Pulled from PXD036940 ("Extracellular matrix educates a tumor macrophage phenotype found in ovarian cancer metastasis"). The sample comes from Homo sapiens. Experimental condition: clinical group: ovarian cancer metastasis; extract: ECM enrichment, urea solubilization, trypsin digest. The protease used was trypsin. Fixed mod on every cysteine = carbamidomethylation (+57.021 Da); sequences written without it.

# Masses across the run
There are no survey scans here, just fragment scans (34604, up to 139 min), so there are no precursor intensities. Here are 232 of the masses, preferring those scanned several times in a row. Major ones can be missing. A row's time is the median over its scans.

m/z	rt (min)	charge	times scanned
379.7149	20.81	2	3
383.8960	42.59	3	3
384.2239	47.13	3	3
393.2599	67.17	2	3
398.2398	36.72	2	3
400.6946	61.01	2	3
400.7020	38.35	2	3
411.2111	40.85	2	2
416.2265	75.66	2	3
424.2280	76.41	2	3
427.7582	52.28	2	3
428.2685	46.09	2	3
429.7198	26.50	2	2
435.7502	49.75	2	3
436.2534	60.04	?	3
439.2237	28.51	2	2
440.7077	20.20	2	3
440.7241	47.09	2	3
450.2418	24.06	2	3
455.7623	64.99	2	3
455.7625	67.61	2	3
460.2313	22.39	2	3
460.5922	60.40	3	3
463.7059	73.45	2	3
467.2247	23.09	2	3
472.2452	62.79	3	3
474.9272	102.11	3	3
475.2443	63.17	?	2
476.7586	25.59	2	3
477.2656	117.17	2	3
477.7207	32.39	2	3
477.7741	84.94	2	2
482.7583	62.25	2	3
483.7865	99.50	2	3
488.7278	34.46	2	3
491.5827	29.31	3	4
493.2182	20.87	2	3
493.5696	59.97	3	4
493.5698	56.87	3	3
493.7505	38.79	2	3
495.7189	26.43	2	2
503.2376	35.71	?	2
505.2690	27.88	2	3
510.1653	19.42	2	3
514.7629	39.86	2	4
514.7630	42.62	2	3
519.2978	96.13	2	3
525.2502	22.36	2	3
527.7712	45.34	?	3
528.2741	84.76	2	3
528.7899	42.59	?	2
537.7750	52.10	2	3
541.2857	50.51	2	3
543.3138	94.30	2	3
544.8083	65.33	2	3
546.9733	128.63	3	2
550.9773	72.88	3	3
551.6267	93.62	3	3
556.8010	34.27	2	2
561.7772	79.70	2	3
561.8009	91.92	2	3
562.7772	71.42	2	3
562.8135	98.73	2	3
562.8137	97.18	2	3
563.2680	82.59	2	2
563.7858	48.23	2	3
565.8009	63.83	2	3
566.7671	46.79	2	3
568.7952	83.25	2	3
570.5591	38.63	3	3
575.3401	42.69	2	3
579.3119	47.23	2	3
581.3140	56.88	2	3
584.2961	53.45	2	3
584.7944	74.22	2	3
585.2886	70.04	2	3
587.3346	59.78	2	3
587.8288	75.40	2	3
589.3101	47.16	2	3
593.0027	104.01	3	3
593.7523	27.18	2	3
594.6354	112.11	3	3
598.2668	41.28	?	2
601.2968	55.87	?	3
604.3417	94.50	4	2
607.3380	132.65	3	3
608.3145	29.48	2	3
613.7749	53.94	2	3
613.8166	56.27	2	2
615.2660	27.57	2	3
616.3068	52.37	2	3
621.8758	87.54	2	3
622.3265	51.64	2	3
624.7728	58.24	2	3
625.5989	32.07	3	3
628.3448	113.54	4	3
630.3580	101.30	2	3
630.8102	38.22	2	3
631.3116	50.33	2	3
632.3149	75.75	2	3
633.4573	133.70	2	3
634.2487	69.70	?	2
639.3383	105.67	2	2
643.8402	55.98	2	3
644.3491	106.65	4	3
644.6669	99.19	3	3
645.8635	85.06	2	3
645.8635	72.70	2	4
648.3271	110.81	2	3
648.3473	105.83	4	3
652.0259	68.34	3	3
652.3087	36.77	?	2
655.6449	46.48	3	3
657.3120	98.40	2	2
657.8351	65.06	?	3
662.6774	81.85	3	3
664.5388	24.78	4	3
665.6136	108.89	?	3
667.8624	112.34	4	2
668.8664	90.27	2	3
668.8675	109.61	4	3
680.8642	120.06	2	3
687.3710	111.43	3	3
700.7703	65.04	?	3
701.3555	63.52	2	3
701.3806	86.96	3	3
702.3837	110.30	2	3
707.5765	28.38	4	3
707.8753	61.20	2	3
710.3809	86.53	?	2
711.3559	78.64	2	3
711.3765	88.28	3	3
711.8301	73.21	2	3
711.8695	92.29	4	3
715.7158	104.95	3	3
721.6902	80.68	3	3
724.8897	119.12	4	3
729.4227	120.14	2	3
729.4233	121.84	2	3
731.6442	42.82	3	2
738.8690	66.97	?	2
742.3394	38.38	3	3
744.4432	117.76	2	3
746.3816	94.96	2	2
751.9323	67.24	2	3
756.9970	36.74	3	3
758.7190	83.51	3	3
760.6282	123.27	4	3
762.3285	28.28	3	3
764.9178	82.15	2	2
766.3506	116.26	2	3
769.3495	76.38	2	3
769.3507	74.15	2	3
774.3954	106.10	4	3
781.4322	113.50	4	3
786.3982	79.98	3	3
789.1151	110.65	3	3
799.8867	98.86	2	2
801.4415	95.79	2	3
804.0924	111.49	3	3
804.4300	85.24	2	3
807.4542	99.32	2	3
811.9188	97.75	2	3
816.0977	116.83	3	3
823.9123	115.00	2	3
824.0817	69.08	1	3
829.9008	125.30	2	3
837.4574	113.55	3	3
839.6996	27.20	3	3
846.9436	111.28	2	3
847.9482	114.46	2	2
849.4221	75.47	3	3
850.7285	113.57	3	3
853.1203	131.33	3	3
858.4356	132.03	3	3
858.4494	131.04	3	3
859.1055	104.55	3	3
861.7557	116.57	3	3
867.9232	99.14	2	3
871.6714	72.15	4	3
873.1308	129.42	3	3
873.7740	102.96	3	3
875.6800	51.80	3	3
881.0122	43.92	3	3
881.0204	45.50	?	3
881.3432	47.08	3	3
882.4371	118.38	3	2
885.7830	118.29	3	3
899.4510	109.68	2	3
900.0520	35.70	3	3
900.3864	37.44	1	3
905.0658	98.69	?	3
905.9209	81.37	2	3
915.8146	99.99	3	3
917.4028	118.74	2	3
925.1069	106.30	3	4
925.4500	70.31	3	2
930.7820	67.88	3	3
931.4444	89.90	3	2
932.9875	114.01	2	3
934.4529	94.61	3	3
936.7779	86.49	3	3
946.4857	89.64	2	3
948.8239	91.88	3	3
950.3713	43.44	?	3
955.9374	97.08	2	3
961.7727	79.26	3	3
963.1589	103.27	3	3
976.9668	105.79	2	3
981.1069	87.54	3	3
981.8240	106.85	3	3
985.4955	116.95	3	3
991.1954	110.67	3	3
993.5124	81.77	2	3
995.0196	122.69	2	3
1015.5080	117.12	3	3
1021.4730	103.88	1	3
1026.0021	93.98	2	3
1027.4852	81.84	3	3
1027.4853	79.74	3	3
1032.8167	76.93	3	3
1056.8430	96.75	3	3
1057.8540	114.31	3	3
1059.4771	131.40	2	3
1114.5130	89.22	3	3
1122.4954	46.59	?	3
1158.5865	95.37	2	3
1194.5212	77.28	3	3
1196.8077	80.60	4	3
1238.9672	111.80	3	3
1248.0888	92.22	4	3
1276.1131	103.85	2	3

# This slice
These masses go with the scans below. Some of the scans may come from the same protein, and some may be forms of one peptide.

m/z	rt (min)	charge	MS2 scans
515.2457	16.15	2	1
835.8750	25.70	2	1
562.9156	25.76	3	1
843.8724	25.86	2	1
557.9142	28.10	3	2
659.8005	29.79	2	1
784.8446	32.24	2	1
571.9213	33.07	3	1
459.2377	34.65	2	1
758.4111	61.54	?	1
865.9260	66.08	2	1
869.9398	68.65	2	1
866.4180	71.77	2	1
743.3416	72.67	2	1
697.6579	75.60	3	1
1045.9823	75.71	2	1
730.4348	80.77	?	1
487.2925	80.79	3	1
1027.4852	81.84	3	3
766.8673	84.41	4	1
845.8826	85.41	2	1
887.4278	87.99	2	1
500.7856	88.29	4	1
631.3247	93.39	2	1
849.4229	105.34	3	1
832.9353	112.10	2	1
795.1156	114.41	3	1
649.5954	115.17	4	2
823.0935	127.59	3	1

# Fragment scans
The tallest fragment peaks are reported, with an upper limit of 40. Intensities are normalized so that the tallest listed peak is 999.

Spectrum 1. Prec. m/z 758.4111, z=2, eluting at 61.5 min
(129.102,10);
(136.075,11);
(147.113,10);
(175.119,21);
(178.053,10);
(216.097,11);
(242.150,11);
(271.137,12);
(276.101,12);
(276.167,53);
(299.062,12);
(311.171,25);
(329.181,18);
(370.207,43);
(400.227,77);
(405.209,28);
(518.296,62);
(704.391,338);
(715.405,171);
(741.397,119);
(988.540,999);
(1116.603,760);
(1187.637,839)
Fragment assignments: y1 +R (175.119), y2 +T (276.167), y3 +E (405.209), y4 +L (518.296), y6 +SV (704.391), y9 +GNL (988.540), y10 +Q (1116.603), y11 +A (1187.637), b3 +LSQ (329.181), b3-H2O (311.171), int SQ (216.097)
Top hit: LSQAQGNLSVLETR (99%)

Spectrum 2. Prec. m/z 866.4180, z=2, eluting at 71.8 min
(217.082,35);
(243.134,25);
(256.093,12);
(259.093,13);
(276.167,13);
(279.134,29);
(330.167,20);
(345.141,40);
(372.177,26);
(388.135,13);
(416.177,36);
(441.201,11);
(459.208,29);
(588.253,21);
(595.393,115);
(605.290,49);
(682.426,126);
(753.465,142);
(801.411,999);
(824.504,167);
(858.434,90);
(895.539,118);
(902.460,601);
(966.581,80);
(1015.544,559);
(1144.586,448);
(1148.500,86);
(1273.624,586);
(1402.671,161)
Fragment assignments: y2 +TR (276.167), y5 +AEE (605.290), y7 +PV (801.411), y8 +T (902.460), y9 +L (1015.544), y10 +Q(deam) (1144.586), y11 +E (1273.624), y12 +E (1402.671), b2 +SE (217.082), b3 +L (330.167), b4 +E (459.208), b5 +E (588.253), b4-H2O (441.201), int EL (243.134), int EE (259.093), int ELE (372.177), int EEQ(deam) (388.135)
Top hit: SELEEQ(deam)LTPVAEETR (99%)

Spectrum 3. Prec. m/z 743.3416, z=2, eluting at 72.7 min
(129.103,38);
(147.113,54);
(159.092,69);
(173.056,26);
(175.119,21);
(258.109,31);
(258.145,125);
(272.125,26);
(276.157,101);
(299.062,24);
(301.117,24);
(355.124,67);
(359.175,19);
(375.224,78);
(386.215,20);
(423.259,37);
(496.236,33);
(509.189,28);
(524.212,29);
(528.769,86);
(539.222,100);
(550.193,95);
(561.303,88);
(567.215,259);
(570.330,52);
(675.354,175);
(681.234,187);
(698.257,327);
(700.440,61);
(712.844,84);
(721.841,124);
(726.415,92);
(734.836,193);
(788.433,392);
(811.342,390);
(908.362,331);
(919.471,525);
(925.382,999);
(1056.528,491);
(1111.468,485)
Fragment assignments: y1 +K (147.113), y2 +E (276.157), y3 +V (375.224), y4 +W (561.303), y5 +N (675.354), y6 +I (788.433), y7 +M (919.471), y8 +H (1056.528), y8++ (528.769), b1 +(carb)-E (173.056), b2 +Q (301.117), b4 +EH (567.215), b5 +M (698.257), b6 +I (811.342), b7 +N (925.382), b8 +W (1111.468), y1-H2O (129.103), y2-H2O (258.145), b4-NH3 (550.193), b5-NH3 (681.234), b7-NH3 (908.362), a4 (539.222), p-NH3++ (734.836), int QE (258.109), int MIN (359.175), int HMIN (496.236), Imm-W (159.092)
Top hit: (carb)-EQEHMINWVEK (90%)

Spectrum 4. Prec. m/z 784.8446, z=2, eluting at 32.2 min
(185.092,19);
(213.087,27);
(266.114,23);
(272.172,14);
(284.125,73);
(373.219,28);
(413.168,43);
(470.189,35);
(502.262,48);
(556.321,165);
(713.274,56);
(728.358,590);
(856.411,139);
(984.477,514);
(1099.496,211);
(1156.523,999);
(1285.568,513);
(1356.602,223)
Fragment assignments: y2 +PR (272.172), y3 +T (373.219), y4 +E (502.262), y6 +PE (728.358), y7 +Q (856.411), y9 +GA (984.477), y10 +D (1099.496), y11 +G (1156.523), y12 +E (1285.568), y13 +A (1356.602), b2 +DP (213.087), b3 +A (284.125), b4 +E (413.168), b5 +G (470.189), b8 +DGA (713.274), b3-H2O (266.114), a2 (185.092)
Top hit: DPAEGDGAQPEETPR (99%)

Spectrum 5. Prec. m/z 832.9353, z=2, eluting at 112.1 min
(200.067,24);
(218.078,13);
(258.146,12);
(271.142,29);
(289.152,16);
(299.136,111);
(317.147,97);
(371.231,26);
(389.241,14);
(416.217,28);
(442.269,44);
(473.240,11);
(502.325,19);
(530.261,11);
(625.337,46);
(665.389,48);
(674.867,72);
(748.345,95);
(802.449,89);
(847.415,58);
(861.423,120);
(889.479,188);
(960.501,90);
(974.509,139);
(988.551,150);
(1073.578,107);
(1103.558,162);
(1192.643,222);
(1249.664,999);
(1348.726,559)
Fragment assignments: y3 +LEK (389.241), y4 +L (502.325), y5 +Y (665.389), y6 +H (802.449), y7 +S (889.479), y8 +V (988.551), y10 +GF (1192.643), y11 +G (1249.664), y11++ (625.337), y12 +V (1348.726), y12++ (674.867), b2 +(carb)-SS (218.078), b3 +V (317.147), b4 +V (416.217), b5 +G (473.240), b6 +G (530.261), y2-H2O (258.146), y3-H2O (371.231), b2-H2O (200.067), b3-H2O (299.136), a3 (289.152)
Top hit: (carb)-SSVVGGFVSHYLLEK (85%)

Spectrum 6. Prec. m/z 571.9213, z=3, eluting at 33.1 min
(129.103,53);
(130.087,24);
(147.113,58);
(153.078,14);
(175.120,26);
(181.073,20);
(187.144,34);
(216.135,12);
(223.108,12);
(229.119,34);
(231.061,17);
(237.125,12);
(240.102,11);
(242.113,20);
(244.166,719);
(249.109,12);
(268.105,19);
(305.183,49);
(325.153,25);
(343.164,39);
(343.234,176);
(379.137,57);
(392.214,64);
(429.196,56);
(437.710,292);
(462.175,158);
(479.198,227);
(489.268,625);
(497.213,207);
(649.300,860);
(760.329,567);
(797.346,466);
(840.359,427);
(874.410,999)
Fragment assignments: y1 +K (147.113), y3 +GT (305.183), y4 +S (392.214), y5 +P (489.268), y6 +C (649.300), y6++ (325.153), y8 +PQ (874.410), y8++ (437.710), b1 +(carb)-H (181.073), b2 +S (268.105), b4 +QT (497.213), b4++ (249.109), b7 +IDD (840.359), y1-H2O (129.103), y1-NH3 (130.087), y7-NH3 (760.329), y8-NH3++ (429.196), b3-NH3 (379.137), b4-H2O (479.198), b4-H2O++ (240.102), a1 (153.078), int ID (229.119), int DD (231.061), int PSG (242.113), int PSGT (343.164)
Top hit: (carb)-HSQTIDDPQCPSGTK (90%)

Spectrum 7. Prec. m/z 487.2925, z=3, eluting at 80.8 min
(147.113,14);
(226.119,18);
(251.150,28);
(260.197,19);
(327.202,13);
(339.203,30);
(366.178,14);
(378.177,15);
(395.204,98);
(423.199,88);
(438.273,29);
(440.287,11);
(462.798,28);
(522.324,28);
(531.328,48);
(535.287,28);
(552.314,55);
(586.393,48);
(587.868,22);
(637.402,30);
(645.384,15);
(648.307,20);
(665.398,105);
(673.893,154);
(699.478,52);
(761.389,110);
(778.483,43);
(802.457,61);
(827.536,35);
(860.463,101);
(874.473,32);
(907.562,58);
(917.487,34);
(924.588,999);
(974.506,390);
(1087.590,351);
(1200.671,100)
Fragment assignments: y1 +K (147.113), y2 +L (260.197), y5 +VNL (586.393), y6 +I (699.478), y7 +Q (827.536), y8 +P (924.588), y8++ (462.798), y9++ +H (531.328), y10++ +L (587.868), y11++ +D (645.384), y12++ +G (673.893), b7 (761.389), b8 +I (874.473), b10 +VN (1087.590), b11 +L (1200.671), y8-NH3 (907.562), int PQ (226.119), int LH (251.150), int IVN (327.202), int PQI (339.203), int DLH (366.178), int GDLH (423.199), int PQIV (438.273), int IVNL (440.287), int PQIVN (552.314), int PQIVNL (665.398)
Top hit: IGDLHPQIVNLLK (99%)

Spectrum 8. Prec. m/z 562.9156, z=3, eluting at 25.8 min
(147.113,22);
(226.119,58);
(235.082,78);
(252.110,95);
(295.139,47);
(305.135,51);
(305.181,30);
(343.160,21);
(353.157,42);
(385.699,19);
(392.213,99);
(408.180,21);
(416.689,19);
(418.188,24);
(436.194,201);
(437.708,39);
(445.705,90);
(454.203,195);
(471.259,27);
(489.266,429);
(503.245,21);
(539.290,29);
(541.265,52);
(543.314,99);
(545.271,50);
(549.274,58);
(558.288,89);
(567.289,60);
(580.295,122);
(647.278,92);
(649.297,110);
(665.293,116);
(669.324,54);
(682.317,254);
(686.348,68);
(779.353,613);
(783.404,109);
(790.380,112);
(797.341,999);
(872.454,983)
Relative to scan 6, this peptide measures about 27.02 Da lighter. Recurring here: scan 6's y1, y3, y4, y5 and y6.
Fragment assignments: y1 +K (147.113), y3 +GT (305.181), y4 +S (392.213), y5 +P (489.266), y6 +C (649.297), y8++ +P(ox)Q (445.705), b3 +HSQ (353.157), b4 +T (454.203), b5 +I (567.289), b6 +D (682.317), b7 +D (797.341), y5-H2O (471.259), b4-H2O (436.194), b5-H2O (549.274), b6-NH3 (665.293), a5 (539.290), int PSGT (343.160)
Top hit: HSQTIDDP(ox)QCPSGTK (75%)

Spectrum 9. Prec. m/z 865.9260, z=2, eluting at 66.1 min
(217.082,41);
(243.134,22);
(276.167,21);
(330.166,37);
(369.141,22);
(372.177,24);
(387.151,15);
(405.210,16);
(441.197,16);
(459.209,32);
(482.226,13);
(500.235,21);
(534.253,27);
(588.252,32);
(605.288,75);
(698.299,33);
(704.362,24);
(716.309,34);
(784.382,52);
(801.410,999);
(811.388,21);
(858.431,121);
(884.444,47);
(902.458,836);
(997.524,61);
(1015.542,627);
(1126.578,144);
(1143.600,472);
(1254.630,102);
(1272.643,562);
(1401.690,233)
Compared with scan 2, this peptide measures about 0.98 Da lighter. Shared peaks include that scan's b3, b4, b5, y2, y5, y7, y8 and y9. Moved by the same mass: scan 2's y10 to 1143.600, y11 to 1272.643, y12 to 1401.690.
Fragment assignments: y2 +TR (276.167), y3 +E (405.210), y4 +E (534.253), y5 +A (605.288), y6 +V (704.362), y7 +P (801.410), y8 +T (902.458), y9 +L (1015.542), y10 +Q (1143.600), y11 +E (1272.643), y12 +E (1401.690), b2 +SE (217.082), b3 +L (330.166), b4 +E (459.209), b5 +E (588.252), b6 +Q (716.309), y7-NH3 (784.382), y8-H2O (884.444), y9-H2O (997.524), y11-H2O (1254.630), b4-H2O (441.197), b6-H2O (698.299), b7-H2O (811.388), int EL (243.134), int EEQ-H2O (369.141), int ELE (372.177), int EEQ (387.151), int LEEQ (500.235)
Top hit: SELEEQLTPVAEETR (99%)

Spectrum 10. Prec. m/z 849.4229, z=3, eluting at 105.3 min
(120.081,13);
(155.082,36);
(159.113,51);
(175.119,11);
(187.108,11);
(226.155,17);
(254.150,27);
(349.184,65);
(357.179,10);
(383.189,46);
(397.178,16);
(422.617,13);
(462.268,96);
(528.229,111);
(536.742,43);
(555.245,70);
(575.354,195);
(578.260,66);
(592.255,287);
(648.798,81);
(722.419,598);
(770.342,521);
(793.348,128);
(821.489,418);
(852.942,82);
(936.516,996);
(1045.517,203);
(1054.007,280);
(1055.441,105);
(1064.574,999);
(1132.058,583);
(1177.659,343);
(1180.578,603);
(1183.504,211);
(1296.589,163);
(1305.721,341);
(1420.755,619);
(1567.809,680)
Fragment assignments: y1 +R (175.119), y3 +SS (349.184), y4 +L (462.268), y5 +L (575.354), y6 +F (722.419), y7 +V (821.489), y8 +D (936.516), y9 +Q (1064.574), y10 +L (1177.659), y11 +Q (1305.721), y12 +D (1420.755), y13 +F (1567.809), y14++ +H (852.942), y18++ (1054.007), y20++ +GV (1132.058), y21++ +P (1180.578), b2 +SV (187.108), a2 (159.113), int PG (155.082), int VPG (254.150), int DQL (357.179), int PGVEGD (555.245), Imm-F (120.081)
Top hit: SVPGVEGDTHFDQLQDVFLLSSR (99%)

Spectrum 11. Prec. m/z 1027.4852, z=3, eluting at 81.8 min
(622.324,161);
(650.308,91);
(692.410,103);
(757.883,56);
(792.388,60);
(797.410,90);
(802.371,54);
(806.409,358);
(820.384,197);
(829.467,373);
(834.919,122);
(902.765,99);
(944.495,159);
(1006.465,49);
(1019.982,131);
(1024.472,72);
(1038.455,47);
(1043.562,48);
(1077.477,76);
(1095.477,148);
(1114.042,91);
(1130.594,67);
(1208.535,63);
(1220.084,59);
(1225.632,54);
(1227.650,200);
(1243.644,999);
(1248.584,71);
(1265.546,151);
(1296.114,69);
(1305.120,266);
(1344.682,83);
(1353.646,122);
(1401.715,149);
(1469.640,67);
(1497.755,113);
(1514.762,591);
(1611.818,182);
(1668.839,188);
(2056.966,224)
Fragment assignments: y6 (692.410), y7 +H (829.467), y8 +D (944.495), y9 +V (1043.562), y10 +S (1130.594), y11 +P(ox) (1243.644), y11++ (622.324), y12 +T (1344.682), y13 +G (1401.715), y14 +P(ox) (1514.762), y14++ (757.883), y15 +P (1611.818), y15++ (806.409), y16 +G (1668.839), y16++ (834.919), y20 (2056.966), y22++ +GL (1114.042), y24++ +PD (1220.084), y25++ +G (1248.584), y26++ +P(ox) (1305.120), y27++ +P (1353.646), b11 (1024.472), b16 (1469.640), y11-H2O (1225.632), y15-H2O++ (797.410), y20-H2O++ (1019.982), y26-H2O++ (1296.114), b11-H2O (1006.465)
Top hit: GFP(ox)GPP(ox)GPDGLP(ox)GSMGPP(ox)GTP(ox)SVDHGFLVTR (65%)

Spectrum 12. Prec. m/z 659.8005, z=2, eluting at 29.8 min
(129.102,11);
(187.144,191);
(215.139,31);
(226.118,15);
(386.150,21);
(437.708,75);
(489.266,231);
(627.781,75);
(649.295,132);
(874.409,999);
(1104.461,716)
Compared with scan 6, the neutral mass is about 395.16 Da lighter. The peaks in common include scan 6's y5, y6, y8 and y8++.
Fragment assignments: y5 (489.266), y6 +C (649.295), y8 +PQ (874.409), y8++ (437.708), y10 +DD (1104.461), b2 +TI (215.139), y1-H2O (129.102), a2 (187.144), int PQ (226.118), int PQC (386.150)
Top hit: TIDDPQCPSGTK (90%)

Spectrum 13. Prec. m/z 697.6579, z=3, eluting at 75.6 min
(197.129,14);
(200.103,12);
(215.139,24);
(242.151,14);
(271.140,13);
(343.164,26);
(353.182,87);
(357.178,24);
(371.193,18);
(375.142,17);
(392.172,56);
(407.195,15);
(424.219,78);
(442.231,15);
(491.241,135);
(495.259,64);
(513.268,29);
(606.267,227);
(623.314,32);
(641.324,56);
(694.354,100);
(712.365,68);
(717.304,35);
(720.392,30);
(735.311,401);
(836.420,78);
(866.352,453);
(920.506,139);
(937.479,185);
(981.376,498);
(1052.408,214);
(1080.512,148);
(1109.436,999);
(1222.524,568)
Fragment assignments: y3 +CGR (392.172), y4 +V (491.241), y5 +D (606.267), y6 +E (735.311), y7 +M (866.352), y8 +D (981.376), y9 +A (1052.408), y10 +G (1109.436), y11 +L (1222.524), b3 +ELQ (371.193), b4 +A (442.231), b5 +A (513.268), y3-NH3 (375.142), y6-H2O (717.304), b3-H2O (353.182), b4-H2O (424.219), b5-H2O (495.259), a2 (215.139), int QA (200.103), int LQ (242.151), int QAA (271.140), int AAQ(deam)A (343.164), int LGAD (357.178)
Top hit: ELQAAQ(deam)ARLGADMEDVCGR (45%); ELQAAQARLGADMEDVCGR selected as M+1 (45%)

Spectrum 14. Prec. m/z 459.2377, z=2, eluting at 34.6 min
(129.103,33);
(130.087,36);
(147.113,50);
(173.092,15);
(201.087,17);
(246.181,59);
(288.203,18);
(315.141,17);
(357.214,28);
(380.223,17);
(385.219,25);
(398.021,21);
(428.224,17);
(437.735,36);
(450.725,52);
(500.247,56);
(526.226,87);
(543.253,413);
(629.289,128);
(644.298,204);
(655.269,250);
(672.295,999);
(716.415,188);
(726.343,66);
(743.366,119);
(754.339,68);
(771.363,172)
Fragment assignments: y1 +K (147.113), y2 +V (246.181), y6++ (380.223), b2 +(carb)-DR (315.141), b3 +L (428.224), b4 +D (543.253), b5 +E (672.295), b6 +V (771.363), y1-H2O (129.103), y1-NH3 (130.087), y3-H2O (357.214), b4-NH3 (526.226), b5-NH3 (655.269), b6-NH3 (754.339), a5 (644.298), a6 (743.366), p-NH3++ (450.725), int RLD (385.219)
Top hit: (carb)-DRLDEVK (90%)

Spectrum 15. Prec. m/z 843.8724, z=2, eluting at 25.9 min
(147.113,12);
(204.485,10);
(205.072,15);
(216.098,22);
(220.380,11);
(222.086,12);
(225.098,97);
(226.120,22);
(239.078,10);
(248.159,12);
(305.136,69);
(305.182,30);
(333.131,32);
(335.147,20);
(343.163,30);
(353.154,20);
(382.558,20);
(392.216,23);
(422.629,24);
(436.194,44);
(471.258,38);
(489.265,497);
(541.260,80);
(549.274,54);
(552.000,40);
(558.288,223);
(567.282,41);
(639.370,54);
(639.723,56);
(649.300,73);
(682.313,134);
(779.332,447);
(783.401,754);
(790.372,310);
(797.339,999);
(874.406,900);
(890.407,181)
Against scan 6, this peptide measures about 27.01 Da lighter. The peaks in common include that scan's y1, y3, y4, y5 and y6.
Fragment assignments: y1 +K (147.113), y2 +T (248.159), y3 +G (305.182), y4 +S (392.216), y5 +P (489.265), y6 +C (649.300), y8 +P(ox)Q (890.407), b2 +HS (225.098), b3 +Q (353.154), b5 +TI (567.282), b6 +D (682.313), b7 +D (797.339), y5-H2O (471.258), b3-H2O (335.147), b4-H2O (436.194), b5-H2O (549.274), b7-H2O (779.332), int SQ (216.098), int PSGT (343.163)
Top hit: HSQTIDDP(ox)QCPSGTK (75%)

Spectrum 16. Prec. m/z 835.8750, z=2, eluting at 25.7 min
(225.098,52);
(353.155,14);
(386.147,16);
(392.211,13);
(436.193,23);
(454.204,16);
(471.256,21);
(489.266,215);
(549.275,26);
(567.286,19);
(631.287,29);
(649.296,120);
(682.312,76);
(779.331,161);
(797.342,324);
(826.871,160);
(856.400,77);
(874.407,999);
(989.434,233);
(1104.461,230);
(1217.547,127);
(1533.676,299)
Compared with scan 6, this peptide measures about 43.01 Da lighter. Shared peaks include that scan's y4, y5, y6 and y8. Shifted by that mass: that scan's b2 to 225.098, b4 to 454.204, b7 to 797.342.
Fragment assignments: y4 (392.211), y5 +P (489.266), y6 +C (649.296), y8 +PQ (874.407), y9 +D (989.434), y10 +D (1104.461), y11 +I (1217.547), y14 +SQT (1533.676), b2 +HS (225.098), b3 +Q (353.155), b4 +T (454.204), b5 +I (567.286), b6 +D (682.312), b7 +D (797.342), y5-H2O (471.256), y6-H2O (631.287), y8-H2O (856.400), b4-H2O (436.193), b5-H2O (549.275), b7-H2O (779.331), p-H2O++ (826.871), int PQC (386.147)
Top hit: HSQTIDDPQCPSGTK (99%)

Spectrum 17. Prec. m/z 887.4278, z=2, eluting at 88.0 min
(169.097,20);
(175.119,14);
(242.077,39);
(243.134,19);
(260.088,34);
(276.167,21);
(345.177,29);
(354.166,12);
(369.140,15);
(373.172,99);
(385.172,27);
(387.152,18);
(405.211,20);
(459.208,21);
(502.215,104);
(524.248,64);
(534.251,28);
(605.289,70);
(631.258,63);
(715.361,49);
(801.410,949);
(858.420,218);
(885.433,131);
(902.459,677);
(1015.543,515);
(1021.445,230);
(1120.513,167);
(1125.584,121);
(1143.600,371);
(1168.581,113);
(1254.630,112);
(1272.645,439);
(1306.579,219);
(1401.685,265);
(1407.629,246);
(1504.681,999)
Compared with scan 9, this peptide measures about 43.00 Da heavier. Recurring here: that scan's y4, y5, y7, y8, y9, y10, y11 and y12. Moved by the same mass: that scan's b2 to 260.088, b3 to 373.172, b4 to 502.215, b5 to 631.258.
Fragment assignments: y1 +R (175.119), y2 +T (276.167), y3 +E (405.211), y4 +E (534.251), y5 +A (605.289), y7 +PV (801.410), y8 +T (902.459), y9 +L (1015.543), y10 +Q (1143.600), y11 +E (1272.645), y12 +E (1401.685), b2 +(carb)-SE (260.088), b3 +L (373.172), b4 +E (502.215), b5 +E (631.258), y8-NH3 (885.433), y10-H2O (1125.584), y11-H2O (1254.630), b2-H2O (242.077), a3 (345.177), int EL (243.134), int EEQ-H2O (369.140), int EEQ (387.152)
Top hit: (carb)-SELEEQLTPVAEETR (85%)

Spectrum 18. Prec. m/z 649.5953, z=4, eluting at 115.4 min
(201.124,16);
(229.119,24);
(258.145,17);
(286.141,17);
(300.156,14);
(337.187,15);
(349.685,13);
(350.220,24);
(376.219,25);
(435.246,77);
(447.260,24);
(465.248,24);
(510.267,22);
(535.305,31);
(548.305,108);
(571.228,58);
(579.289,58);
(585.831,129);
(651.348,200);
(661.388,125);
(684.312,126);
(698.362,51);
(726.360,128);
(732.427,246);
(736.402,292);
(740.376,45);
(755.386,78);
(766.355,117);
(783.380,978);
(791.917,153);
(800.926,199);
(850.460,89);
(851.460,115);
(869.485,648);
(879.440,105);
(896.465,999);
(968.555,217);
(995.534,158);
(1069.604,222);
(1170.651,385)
Fragment assignments: y3 +TQK (376.219), y4 +A (447.260), y5 +T (548.305), y6 +I (661.388), y7 +A (732.427), y8 +H (869.485), y8++ (435.246), y9 +V (968.555), y10 +T (1069.604), y10++ (535.305), y11 +T (1170.651), y11++ (585.831), y12++ +M (651.348), y14++ +GL (736.402), y15++ +E (800.926), y16++ +V (850.460), b3 +VIH (350.220), b4 +D (465.248), b5 +N (579.289), b6 +F (726.360), b7 +G (783.380), b8 +I (896.465), b9 +V (995.534), y2-NH3 (258.145), y15-H2O++ (791.917), b7-NH3 (766.355), b8-NH3 (879.440), a6 (698.362), a7 (755.386), int TV (201.124), int VE (229.119), int VEG (286.141), int EGL (300.156)
Top hit: VIHDNFGIVEGLMTTVHAITATQK (99%)

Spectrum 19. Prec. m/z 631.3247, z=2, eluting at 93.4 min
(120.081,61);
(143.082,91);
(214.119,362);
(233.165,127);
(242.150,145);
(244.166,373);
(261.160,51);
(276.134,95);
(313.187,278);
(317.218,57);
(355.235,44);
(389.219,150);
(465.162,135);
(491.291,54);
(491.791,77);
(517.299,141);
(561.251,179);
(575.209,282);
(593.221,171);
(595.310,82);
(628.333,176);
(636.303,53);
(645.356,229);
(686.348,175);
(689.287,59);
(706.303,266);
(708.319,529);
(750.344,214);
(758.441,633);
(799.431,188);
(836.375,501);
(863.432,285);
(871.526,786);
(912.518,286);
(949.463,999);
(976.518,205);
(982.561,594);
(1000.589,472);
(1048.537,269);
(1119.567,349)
Fragment assignments: y2 +PK (244.166), y5 +SDD (561.251), y6 +F (708.319), y7 +Q (836.375), y8 +I (949.463), y9 +V (1048.537), y10 +A (1119.567), b1 +(carb)-V (143.082), b2 +A (214.119), b3 +V (313.187), int IQF (389.219), int FSDD (465.162), Imm-F (120.081)
Top hit: (carb)-VAVIQFSDDPK (80%)

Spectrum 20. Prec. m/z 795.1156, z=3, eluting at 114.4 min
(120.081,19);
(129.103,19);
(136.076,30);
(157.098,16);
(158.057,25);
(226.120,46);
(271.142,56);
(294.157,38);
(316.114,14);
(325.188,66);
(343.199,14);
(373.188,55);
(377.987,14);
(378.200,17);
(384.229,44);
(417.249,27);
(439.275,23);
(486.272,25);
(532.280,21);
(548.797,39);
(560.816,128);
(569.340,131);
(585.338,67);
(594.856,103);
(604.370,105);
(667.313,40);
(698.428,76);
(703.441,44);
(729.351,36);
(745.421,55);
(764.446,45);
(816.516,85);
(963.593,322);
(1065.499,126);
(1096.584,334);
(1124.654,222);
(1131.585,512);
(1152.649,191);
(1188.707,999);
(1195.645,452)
Fragment assignments: y4 (378.200), y6 +LI (604.370), y7 +V (703.441), y8 +L (816.516), y9 +F (963.593), y11 +PQ (1188.707), y11++ (594.856), y1-H2O (129.103), int EEG (316.114), int VPQ (325.188), int PQF (373.188), int SRIE (486.272), int PQFLVL (698.428), Imm-F (120.081)
Top hit: RPLGSRIEEGVPQFLVLISSGK selected as M+1 (80%); RPLGSRIEEGVPQ(deam)FLVLISSGK (5%)

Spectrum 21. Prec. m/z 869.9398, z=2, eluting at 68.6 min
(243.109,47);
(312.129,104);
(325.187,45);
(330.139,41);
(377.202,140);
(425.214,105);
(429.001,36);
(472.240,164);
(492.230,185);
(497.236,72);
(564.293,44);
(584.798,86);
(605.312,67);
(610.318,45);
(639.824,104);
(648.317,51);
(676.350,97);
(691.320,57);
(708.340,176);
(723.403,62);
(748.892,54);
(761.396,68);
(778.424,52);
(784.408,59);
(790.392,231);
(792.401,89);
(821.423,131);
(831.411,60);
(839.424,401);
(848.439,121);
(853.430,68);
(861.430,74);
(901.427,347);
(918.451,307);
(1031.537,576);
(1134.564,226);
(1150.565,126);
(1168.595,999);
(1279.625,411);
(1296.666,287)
Fragment assignments: y3 +TEK (377.202), y4 +D (492.230), y5 +I (605.312), y6 +A (676.350), y7 +N (790.392), y8 +Q (918.451), y9 +I (1031.537), y10 +H (1168.595), y10++ (584.798), y11 +Q (1296.666), y13++ +SI (748.892), y14++ +A (784.408), b2 +(carb)-QA (243.109), b3 +S (330.139), b6 +IQH (708.340), b7 +I (821.423), b10 +QNA (1134.564), y8-NH3 (901.427), y11-NH3 (1279.625), y11-H2O++ (639.824), b3-H2O (312.129), b4-H2O (425.214), b6-NH3 (691.320), p-NH3++ (861.430)
Top hit: (carb)-QASIQHIQNAIDTEK (90%)

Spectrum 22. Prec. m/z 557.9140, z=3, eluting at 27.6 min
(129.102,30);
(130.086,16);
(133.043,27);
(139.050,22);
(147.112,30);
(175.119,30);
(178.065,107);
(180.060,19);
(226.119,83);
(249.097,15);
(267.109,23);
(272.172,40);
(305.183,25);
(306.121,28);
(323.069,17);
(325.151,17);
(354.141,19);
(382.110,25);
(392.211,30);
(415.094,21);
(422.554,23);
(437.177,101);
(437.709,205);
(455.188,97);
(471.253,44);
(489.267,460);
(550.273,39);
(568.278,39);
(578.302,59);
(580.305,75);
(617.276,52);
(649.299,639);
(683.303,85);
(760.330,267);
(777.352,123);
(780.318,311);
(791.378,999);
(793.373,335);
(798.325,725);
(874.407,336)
Against scan 16, the neutral mass is about 0.98 Da heavier. Shared peaks include scan 16's y4, y5, y6 and y8. Shifted by that mass: that scan's b3 to 354.141, b4 to 455.188, b5 to 568.278, b6 to 683.303, b7 to 798.325.
Fragment assignments: y1 +K (147.112), y3 +GT (305.183), y4 +S (392.211), y5 +P (489.267), y6 +C (649.299), y6++ (325.151), y7 +Q (777.352), y8 +P (874.407), y8++ (437.709), b3 +HSQ(deam) (354.141), b4 +T (455.188), b5 +I (568.278), b6 +D (683.303), b7 +D (798.325), y1-H2O (129.102), y1-NH3 (130.086), y5-H2O (471.253), y7-NH3 (760.330), b4-H2O (437.177), b7-H2O (780.318), int PQ (226.119), Imm-C(cam) (133.043)
Top hit: HSQ(deam)TIDDPQCPSGTK (90%)

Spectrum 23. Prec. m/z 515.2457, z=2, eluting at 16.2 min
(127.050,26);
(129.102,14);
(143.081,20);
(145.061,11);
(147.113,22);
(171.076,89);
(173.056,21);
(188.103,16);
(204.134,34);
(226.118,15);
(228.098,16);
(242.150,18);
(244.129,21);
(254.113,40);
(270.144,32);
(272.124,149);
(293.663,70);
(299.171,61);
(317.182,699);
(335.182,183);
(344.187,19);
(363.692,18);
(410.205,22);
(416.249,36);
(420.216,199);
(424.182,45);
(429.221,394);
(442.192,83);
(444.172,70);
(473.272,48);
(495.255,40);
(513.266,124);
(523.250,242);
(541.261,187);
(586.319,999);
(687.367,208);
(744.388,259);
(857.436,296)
Fragment assignments: y1 +K (147.113), y2 +G (204.134), y3 +P(ox) (317.182), y4 +V (416.249), y5 +G (473.272), y6 +P(ox) (586.319), y6++ (293.663), y7 +T (687.367), y7++ (344.187), y8 +G (744.388), y9 +P(ox) (857.436), y9++ (429.221), b2 +GD (173.056), b5 +P(ox)GT (444.172), y1-H2O (129.102), y3-H2O (299.171), y7-H2O++ (335.182), y8-H2O++ (363.692), y9-H2O++ (420.216), a2 (145.061), int P(ox)G-CO (143.081), int P(ox)G (171.076), int P(ox)GT-H2O (254.113), int P(ox)GV (270.144), int P(ox)GT (272.124), int P(ox)GTP(ox)G (442.192), int P(ox)GTP(ox)GV (541.261)
Top hit: GDP(ox)GTP(ox)GVP(ox)GK (90%)

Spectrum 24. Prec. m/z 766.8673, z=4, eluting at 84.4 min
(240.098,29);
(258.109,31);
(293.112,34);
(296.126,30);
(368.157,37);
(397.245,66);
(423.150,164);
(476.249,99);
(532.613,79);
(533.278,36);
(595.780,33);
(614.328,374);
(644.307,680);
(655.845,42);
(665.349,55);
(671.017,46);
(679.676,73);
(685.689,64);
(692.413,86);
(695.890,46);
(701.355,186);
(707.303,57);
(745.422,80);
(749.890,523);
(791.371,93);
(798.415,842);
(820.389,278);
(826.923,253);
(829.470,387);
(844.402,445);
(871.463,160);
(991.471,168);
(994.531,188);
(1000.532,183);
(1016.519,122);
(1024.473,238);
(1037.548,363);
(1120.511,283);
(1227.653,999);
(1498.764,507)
Fragment assignments: y6 (692.413), y7 +H (829.470), y11 (1227.653), y11++ (614.328), y14 +P(ox)GT (1498.764), y14++ (749.890), y15++ +P (798.415), y15+++ (532.613), y16++ +G (826.923), b11 (1024.473), y12-H2O++ (655.845)
Top hit: GFP(ox)GPP(ox)GPDGLPGSM(ox)GPP(ox)GTPSVDHGFLVTR (20%); GFP(ox)GP(ox)PGPDGLP(ox)GSMGPP(ox)GTPSVDHGFLVTR (10%)

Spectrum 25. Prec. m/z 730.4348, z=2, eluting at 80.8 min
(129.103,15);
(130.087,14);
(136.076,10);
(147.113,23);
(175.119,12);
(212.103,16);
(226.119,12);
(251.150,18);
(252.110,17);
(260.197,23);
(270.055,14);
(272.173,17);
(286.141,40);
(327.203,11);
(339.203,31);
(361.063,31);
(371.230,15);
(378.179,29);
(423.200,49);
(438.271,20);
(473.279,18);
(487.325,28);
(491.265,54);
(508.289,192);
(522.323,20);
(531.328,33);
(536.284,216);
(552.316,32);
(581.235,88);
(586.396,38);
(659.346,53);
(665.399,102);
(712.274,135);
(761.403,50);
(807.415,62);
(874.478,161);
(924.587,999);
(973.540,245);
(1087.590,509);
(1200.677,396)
Same neutral mass as scan 7, in a different charge state and at about the same time. The peaks in common include scan 7's b8, b10, b11, y1, y2, y5, y8 and y9++.
Fragment assignments: y1 +K (147.113), y2 +L (260.197), y4 +NL (487.325), y5 +V (586.396), y8 +PQI (924.587), y9++ +H (531.328), b3 +IGD (286.141), b5 +LH (536.284), b7 +PQ (761.403), b8 +I (874.478), b10 +VN (1087.590), b11 +L (1200.677), y1-H2O (129.103), y1-NH3 (130.087), a5 (508.289), int PQ (226.119), int LH (251.150), int IVN (327.203), int PQI (339.203), int GDLH (423.200), int PQIV (438.271), int PQIVN (552.316), int PQIVNL (665.399)
Top hit: IGDLHPQIVNLLK (99%)

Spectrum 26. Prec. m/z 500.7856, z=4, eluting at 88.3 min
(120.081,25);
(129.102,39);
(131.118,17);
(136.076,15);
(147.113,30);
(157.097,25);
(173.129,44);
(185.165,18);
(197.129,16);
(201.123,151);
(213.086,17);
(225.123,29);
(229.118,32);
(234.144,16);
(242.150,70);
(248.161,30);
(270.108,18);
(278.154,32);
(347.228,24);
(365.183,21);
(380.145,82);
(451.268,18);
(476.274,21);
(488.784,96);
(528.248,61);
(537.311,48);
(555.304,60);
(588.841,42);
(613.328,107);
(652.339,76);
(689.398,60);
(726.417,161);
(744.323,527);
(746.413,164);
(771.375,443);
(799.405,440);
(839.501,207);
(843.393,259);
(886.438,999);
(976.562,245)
Fragment assignments: y1 +K (147.113), y2 +T (248.161), y3 +V (347.228), y4 +E (476.274), y5 +H (613.328), y6 +I (726.417), y7 +L (839.501), y8 +H (976.562), y8++ (488.784), y10++ +TV (588.841), y13++ +DSL (746.413), b2 +LQ (242.150), y1-H2O (129.102), b2-NH3 (225.123), int GPD (270.108), int LTVH (451.268)
Top hit: LQLGPDSLTVHLIHEVTK (99%)

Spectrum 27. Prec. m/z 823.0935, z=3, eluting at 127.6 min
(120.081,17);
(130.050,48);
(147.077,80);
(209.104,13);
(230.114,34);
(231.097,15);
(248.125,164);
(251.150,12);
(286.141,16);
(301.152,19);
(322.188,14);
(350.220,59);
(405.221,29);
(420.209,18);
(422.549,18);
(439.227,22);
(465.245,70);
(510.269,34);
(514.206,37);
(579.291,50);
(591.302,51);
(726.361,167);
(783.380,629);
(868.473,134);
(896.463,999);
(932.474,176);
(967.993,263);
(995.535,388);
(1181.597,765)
Relative to scan 18, this peptide measures about 128.09 Da lighter. The peaks in common include that scan's b3, b4, b5, b6, b7, b8 and b9. Moved by the same mass: scan 18's y3 to 248.125 (y2 here), y5 to 420.209 (y4 here).
Fragment assignments: y1 +Q (147.077), y2 +T (248.125), y4 +TA (420.209), b3 +VIH (350.220), b4 +D (465.245), b5 +N (579.291), b6 +F (726.361), b7 +G (783.380), b8 +I (896.463), b9 +V (995.535), b11 +EG (1181.597), b11++ (591.302), b17++ (932.474), b18++ +A (967.993), y1-NH3 (130.050), y2-H2O (230.114), y2-NH3 (231.097), y3-H2O (301.152), a8 (868.473), int HA (209.104), int IH (251.150), int VEG (286.141), int HAI (322.188), int TTVH (439.227), int HDNF (514.206), Imm-F (120.081)
Top hit: VIHDNFGIVEGLMTTVHAITATQ (99%)

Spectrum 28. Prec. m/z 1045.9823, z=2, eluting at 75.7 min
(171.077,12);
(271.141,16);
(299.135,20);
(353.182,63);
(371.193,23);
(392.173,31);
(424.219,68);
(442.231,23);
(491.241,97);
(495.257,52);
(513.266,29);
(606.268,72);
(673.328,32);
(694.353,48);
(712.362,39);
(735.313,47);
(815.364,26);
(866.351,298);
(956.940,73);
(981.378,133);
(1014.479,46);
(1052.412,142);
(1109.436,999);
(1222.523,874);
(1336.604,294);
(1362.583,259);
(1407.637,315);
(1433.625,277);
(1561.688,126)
Fragment assignments: y3 +CGR (392.173), y4 +V (491.241), y5 +D (606.268), y6 +E (735.313), y7 +M (866.351), y8 +D (981.378), y9 +A (1052.412), y10 +G (1109.436), y11 +L (1222.523), b3 +ELQ (371.193), b4 +A (442.231), b5 +A (513.266), y14-NH3 (1561.688), b3-H2O (353.182), b4-H2O (424.219), b5-H2O (495.257), int QAA (271.141)
Top hit: ELQAAQ(deam)ARLGADMEDVCGR (80%); ELQAAQARLGADMEDVCGR selected as M+1 (10%)

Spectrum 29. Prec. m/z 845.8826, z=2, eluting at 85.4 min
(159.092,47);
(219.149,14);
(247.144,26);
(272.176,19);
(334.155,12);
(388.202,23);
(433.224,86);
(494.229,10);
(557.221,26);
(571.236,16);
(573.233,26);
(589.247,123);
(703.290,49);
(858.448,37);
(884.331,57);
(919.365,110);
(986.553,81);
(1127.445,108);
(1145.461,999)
Fragment assignments: y5 (589.247), y6 +N (703.290), y8 +SE (919.365), y10 +PE (1145.461), y10++ (573.233), b2 +VF (247.144), b3 +W (433.224), y5-H2O (571.236), y10-H2O (1127.445), a2 (219.149), int FW (334.155), int PESEN (557.221), Imm-W (159.092)
Top hit: VFWIPESENPDDDK (90%)

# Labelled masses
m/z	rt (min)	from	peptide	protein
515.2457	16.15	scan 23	GDP(ox)GTP(ox)GVP(ox)GK	COL4A1
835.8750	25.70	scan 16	HSQTIDDPQCPSGTK	COL4A1
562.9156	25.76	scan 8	HSQTIDDP(ox)QCPSGTK (uncertain)	COL4A1, if the peptide is right
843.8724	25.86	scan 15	HSQTIDDP(ox)QCPSGTK (uncertain)	COL4A1, if the peptide is right
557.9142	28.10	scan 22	HSQ(deam)TIDDPQCPSGTK	COL4A1
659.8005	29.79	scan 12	TIDDPQCPSGTK	COL4A1
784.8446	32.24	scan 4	DPAEGDGAQPEETPR	GANAB
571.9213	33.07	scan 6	(carb)-HSQTIDDPQCPSGTK	COL4A1
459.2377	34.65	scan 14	(carb)-DRLDEVK	APOE
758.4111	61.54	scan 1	LSQAQGNLSVLETR	IGSF3
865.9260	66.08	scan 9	SELEEQLTPVAEETR	APOE
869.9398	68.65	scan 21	(carb)-QASIQHIQNAIDTEK	ATP5PB
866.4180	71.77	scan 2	SELEEQ(deam)LTPVAEETR	APOE
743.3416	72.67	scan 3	(carb)-EQEHMINWVEK	ATP5PB
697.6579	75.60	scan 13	ELQAAQ(deam)ARLGADMEDVCGR (uncertain)	APOE
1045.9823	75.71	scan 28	ELQAAQ(deam)ARLGADMEDVCGR (uncertain)	APOE
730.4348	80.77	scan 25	IGDLHPQIVNLLK	COL6A3
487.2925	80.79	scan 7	IGDLHPQIVNLLK	COL6A3
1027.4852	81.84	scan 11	GFP(ox)GPP(ox)GPDGLP(ox)GSMGPP(ox)GTP(ox)SVDHGFLVTR (uncertain)	COL4A1, if the peptide is right
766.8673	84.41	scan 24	GFP(ox)GPP(ox)GPDGLPGSM(ox)GPP(ox)GTPSVDHGFLVTR (only a guess)	COL4A1, if the peptide is right
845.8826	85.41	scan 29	VFWIPESENPDDDK	SEMA3B
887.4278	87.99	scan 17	(carb)-SELEEQLTPVAEETR	APOE
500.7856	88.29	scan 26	LQLGPDSLTVHLIHEVTK	GANAB
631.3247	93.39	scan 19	(carb)-VAVIQFSDDPK (uncertain)	COL6A3, if the peptide is right
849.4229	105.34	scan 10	SVPGVEGDTHFDQLQDVFLLSSR	SEMA3B
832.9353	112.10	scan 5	(carb)-SSVVGGFVSHYLLEK	MYO6
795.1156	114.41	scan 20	RPLGSRIEEGVPQFLVLISSGK selected as M+1 (uncertain)	COL6A3
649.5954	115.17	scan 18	VIHDNFGIVEGLMTTVHAITATQK	GAPDH
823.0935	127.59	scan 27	VIHDNFGIVEGLMTTVHAITATQ	GAPDH

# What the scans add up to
- Scans 2, 9, 13, 14, 17 and 28: 3 peptides of Apolipoprotein E (APOE, P02649). These scans cover residues 94-108, 114-132 and 245-251 of its 317 residues.
- Scans 3 and 21: 2 peptides of ATP synthase peripheral stalk subunit b, mitochondrial (ATP5PB, P24539). These scans cover residues 140-154 and 211-221 of its 256 residues.
- Scans 4 and 26: 2 peptides of Neutral alpha-glucosidase AB (GANAB, Q14697). These scans cover residues 67-84 and 192-206 of its 944 residues.
- Scans 6, 12, 16, 22 and 23: 3 peptides of Collagen alpha-1(IV) chain (COL4A1, P02462). These scans cover residues 969-979 and 1451-1465 of its 1669 residues. Scans 8, 11, 15 and 24 may belong here too.
- Scans 7, 20 and 25: 2 peptides of Collagen alpha-3(VI) chain (COL6A3, P12111). These scans cover residues 1002-1014 and 1326-1347 of its 3177 residues. Scan 19 may belong here too.
- Scans 10 and 29: 2 peptides of Semaphorin-3B (SEMA3B, Q13214). These scans cover residues 228-241 and 294-316 of its 749 residues.
- Scans 18 and 27: 2 peptides of Glyceraldehyde-3-phosphate dehydrogenase (GAPDH, P04406). These scans cover residues 163-186 of its 335 residues.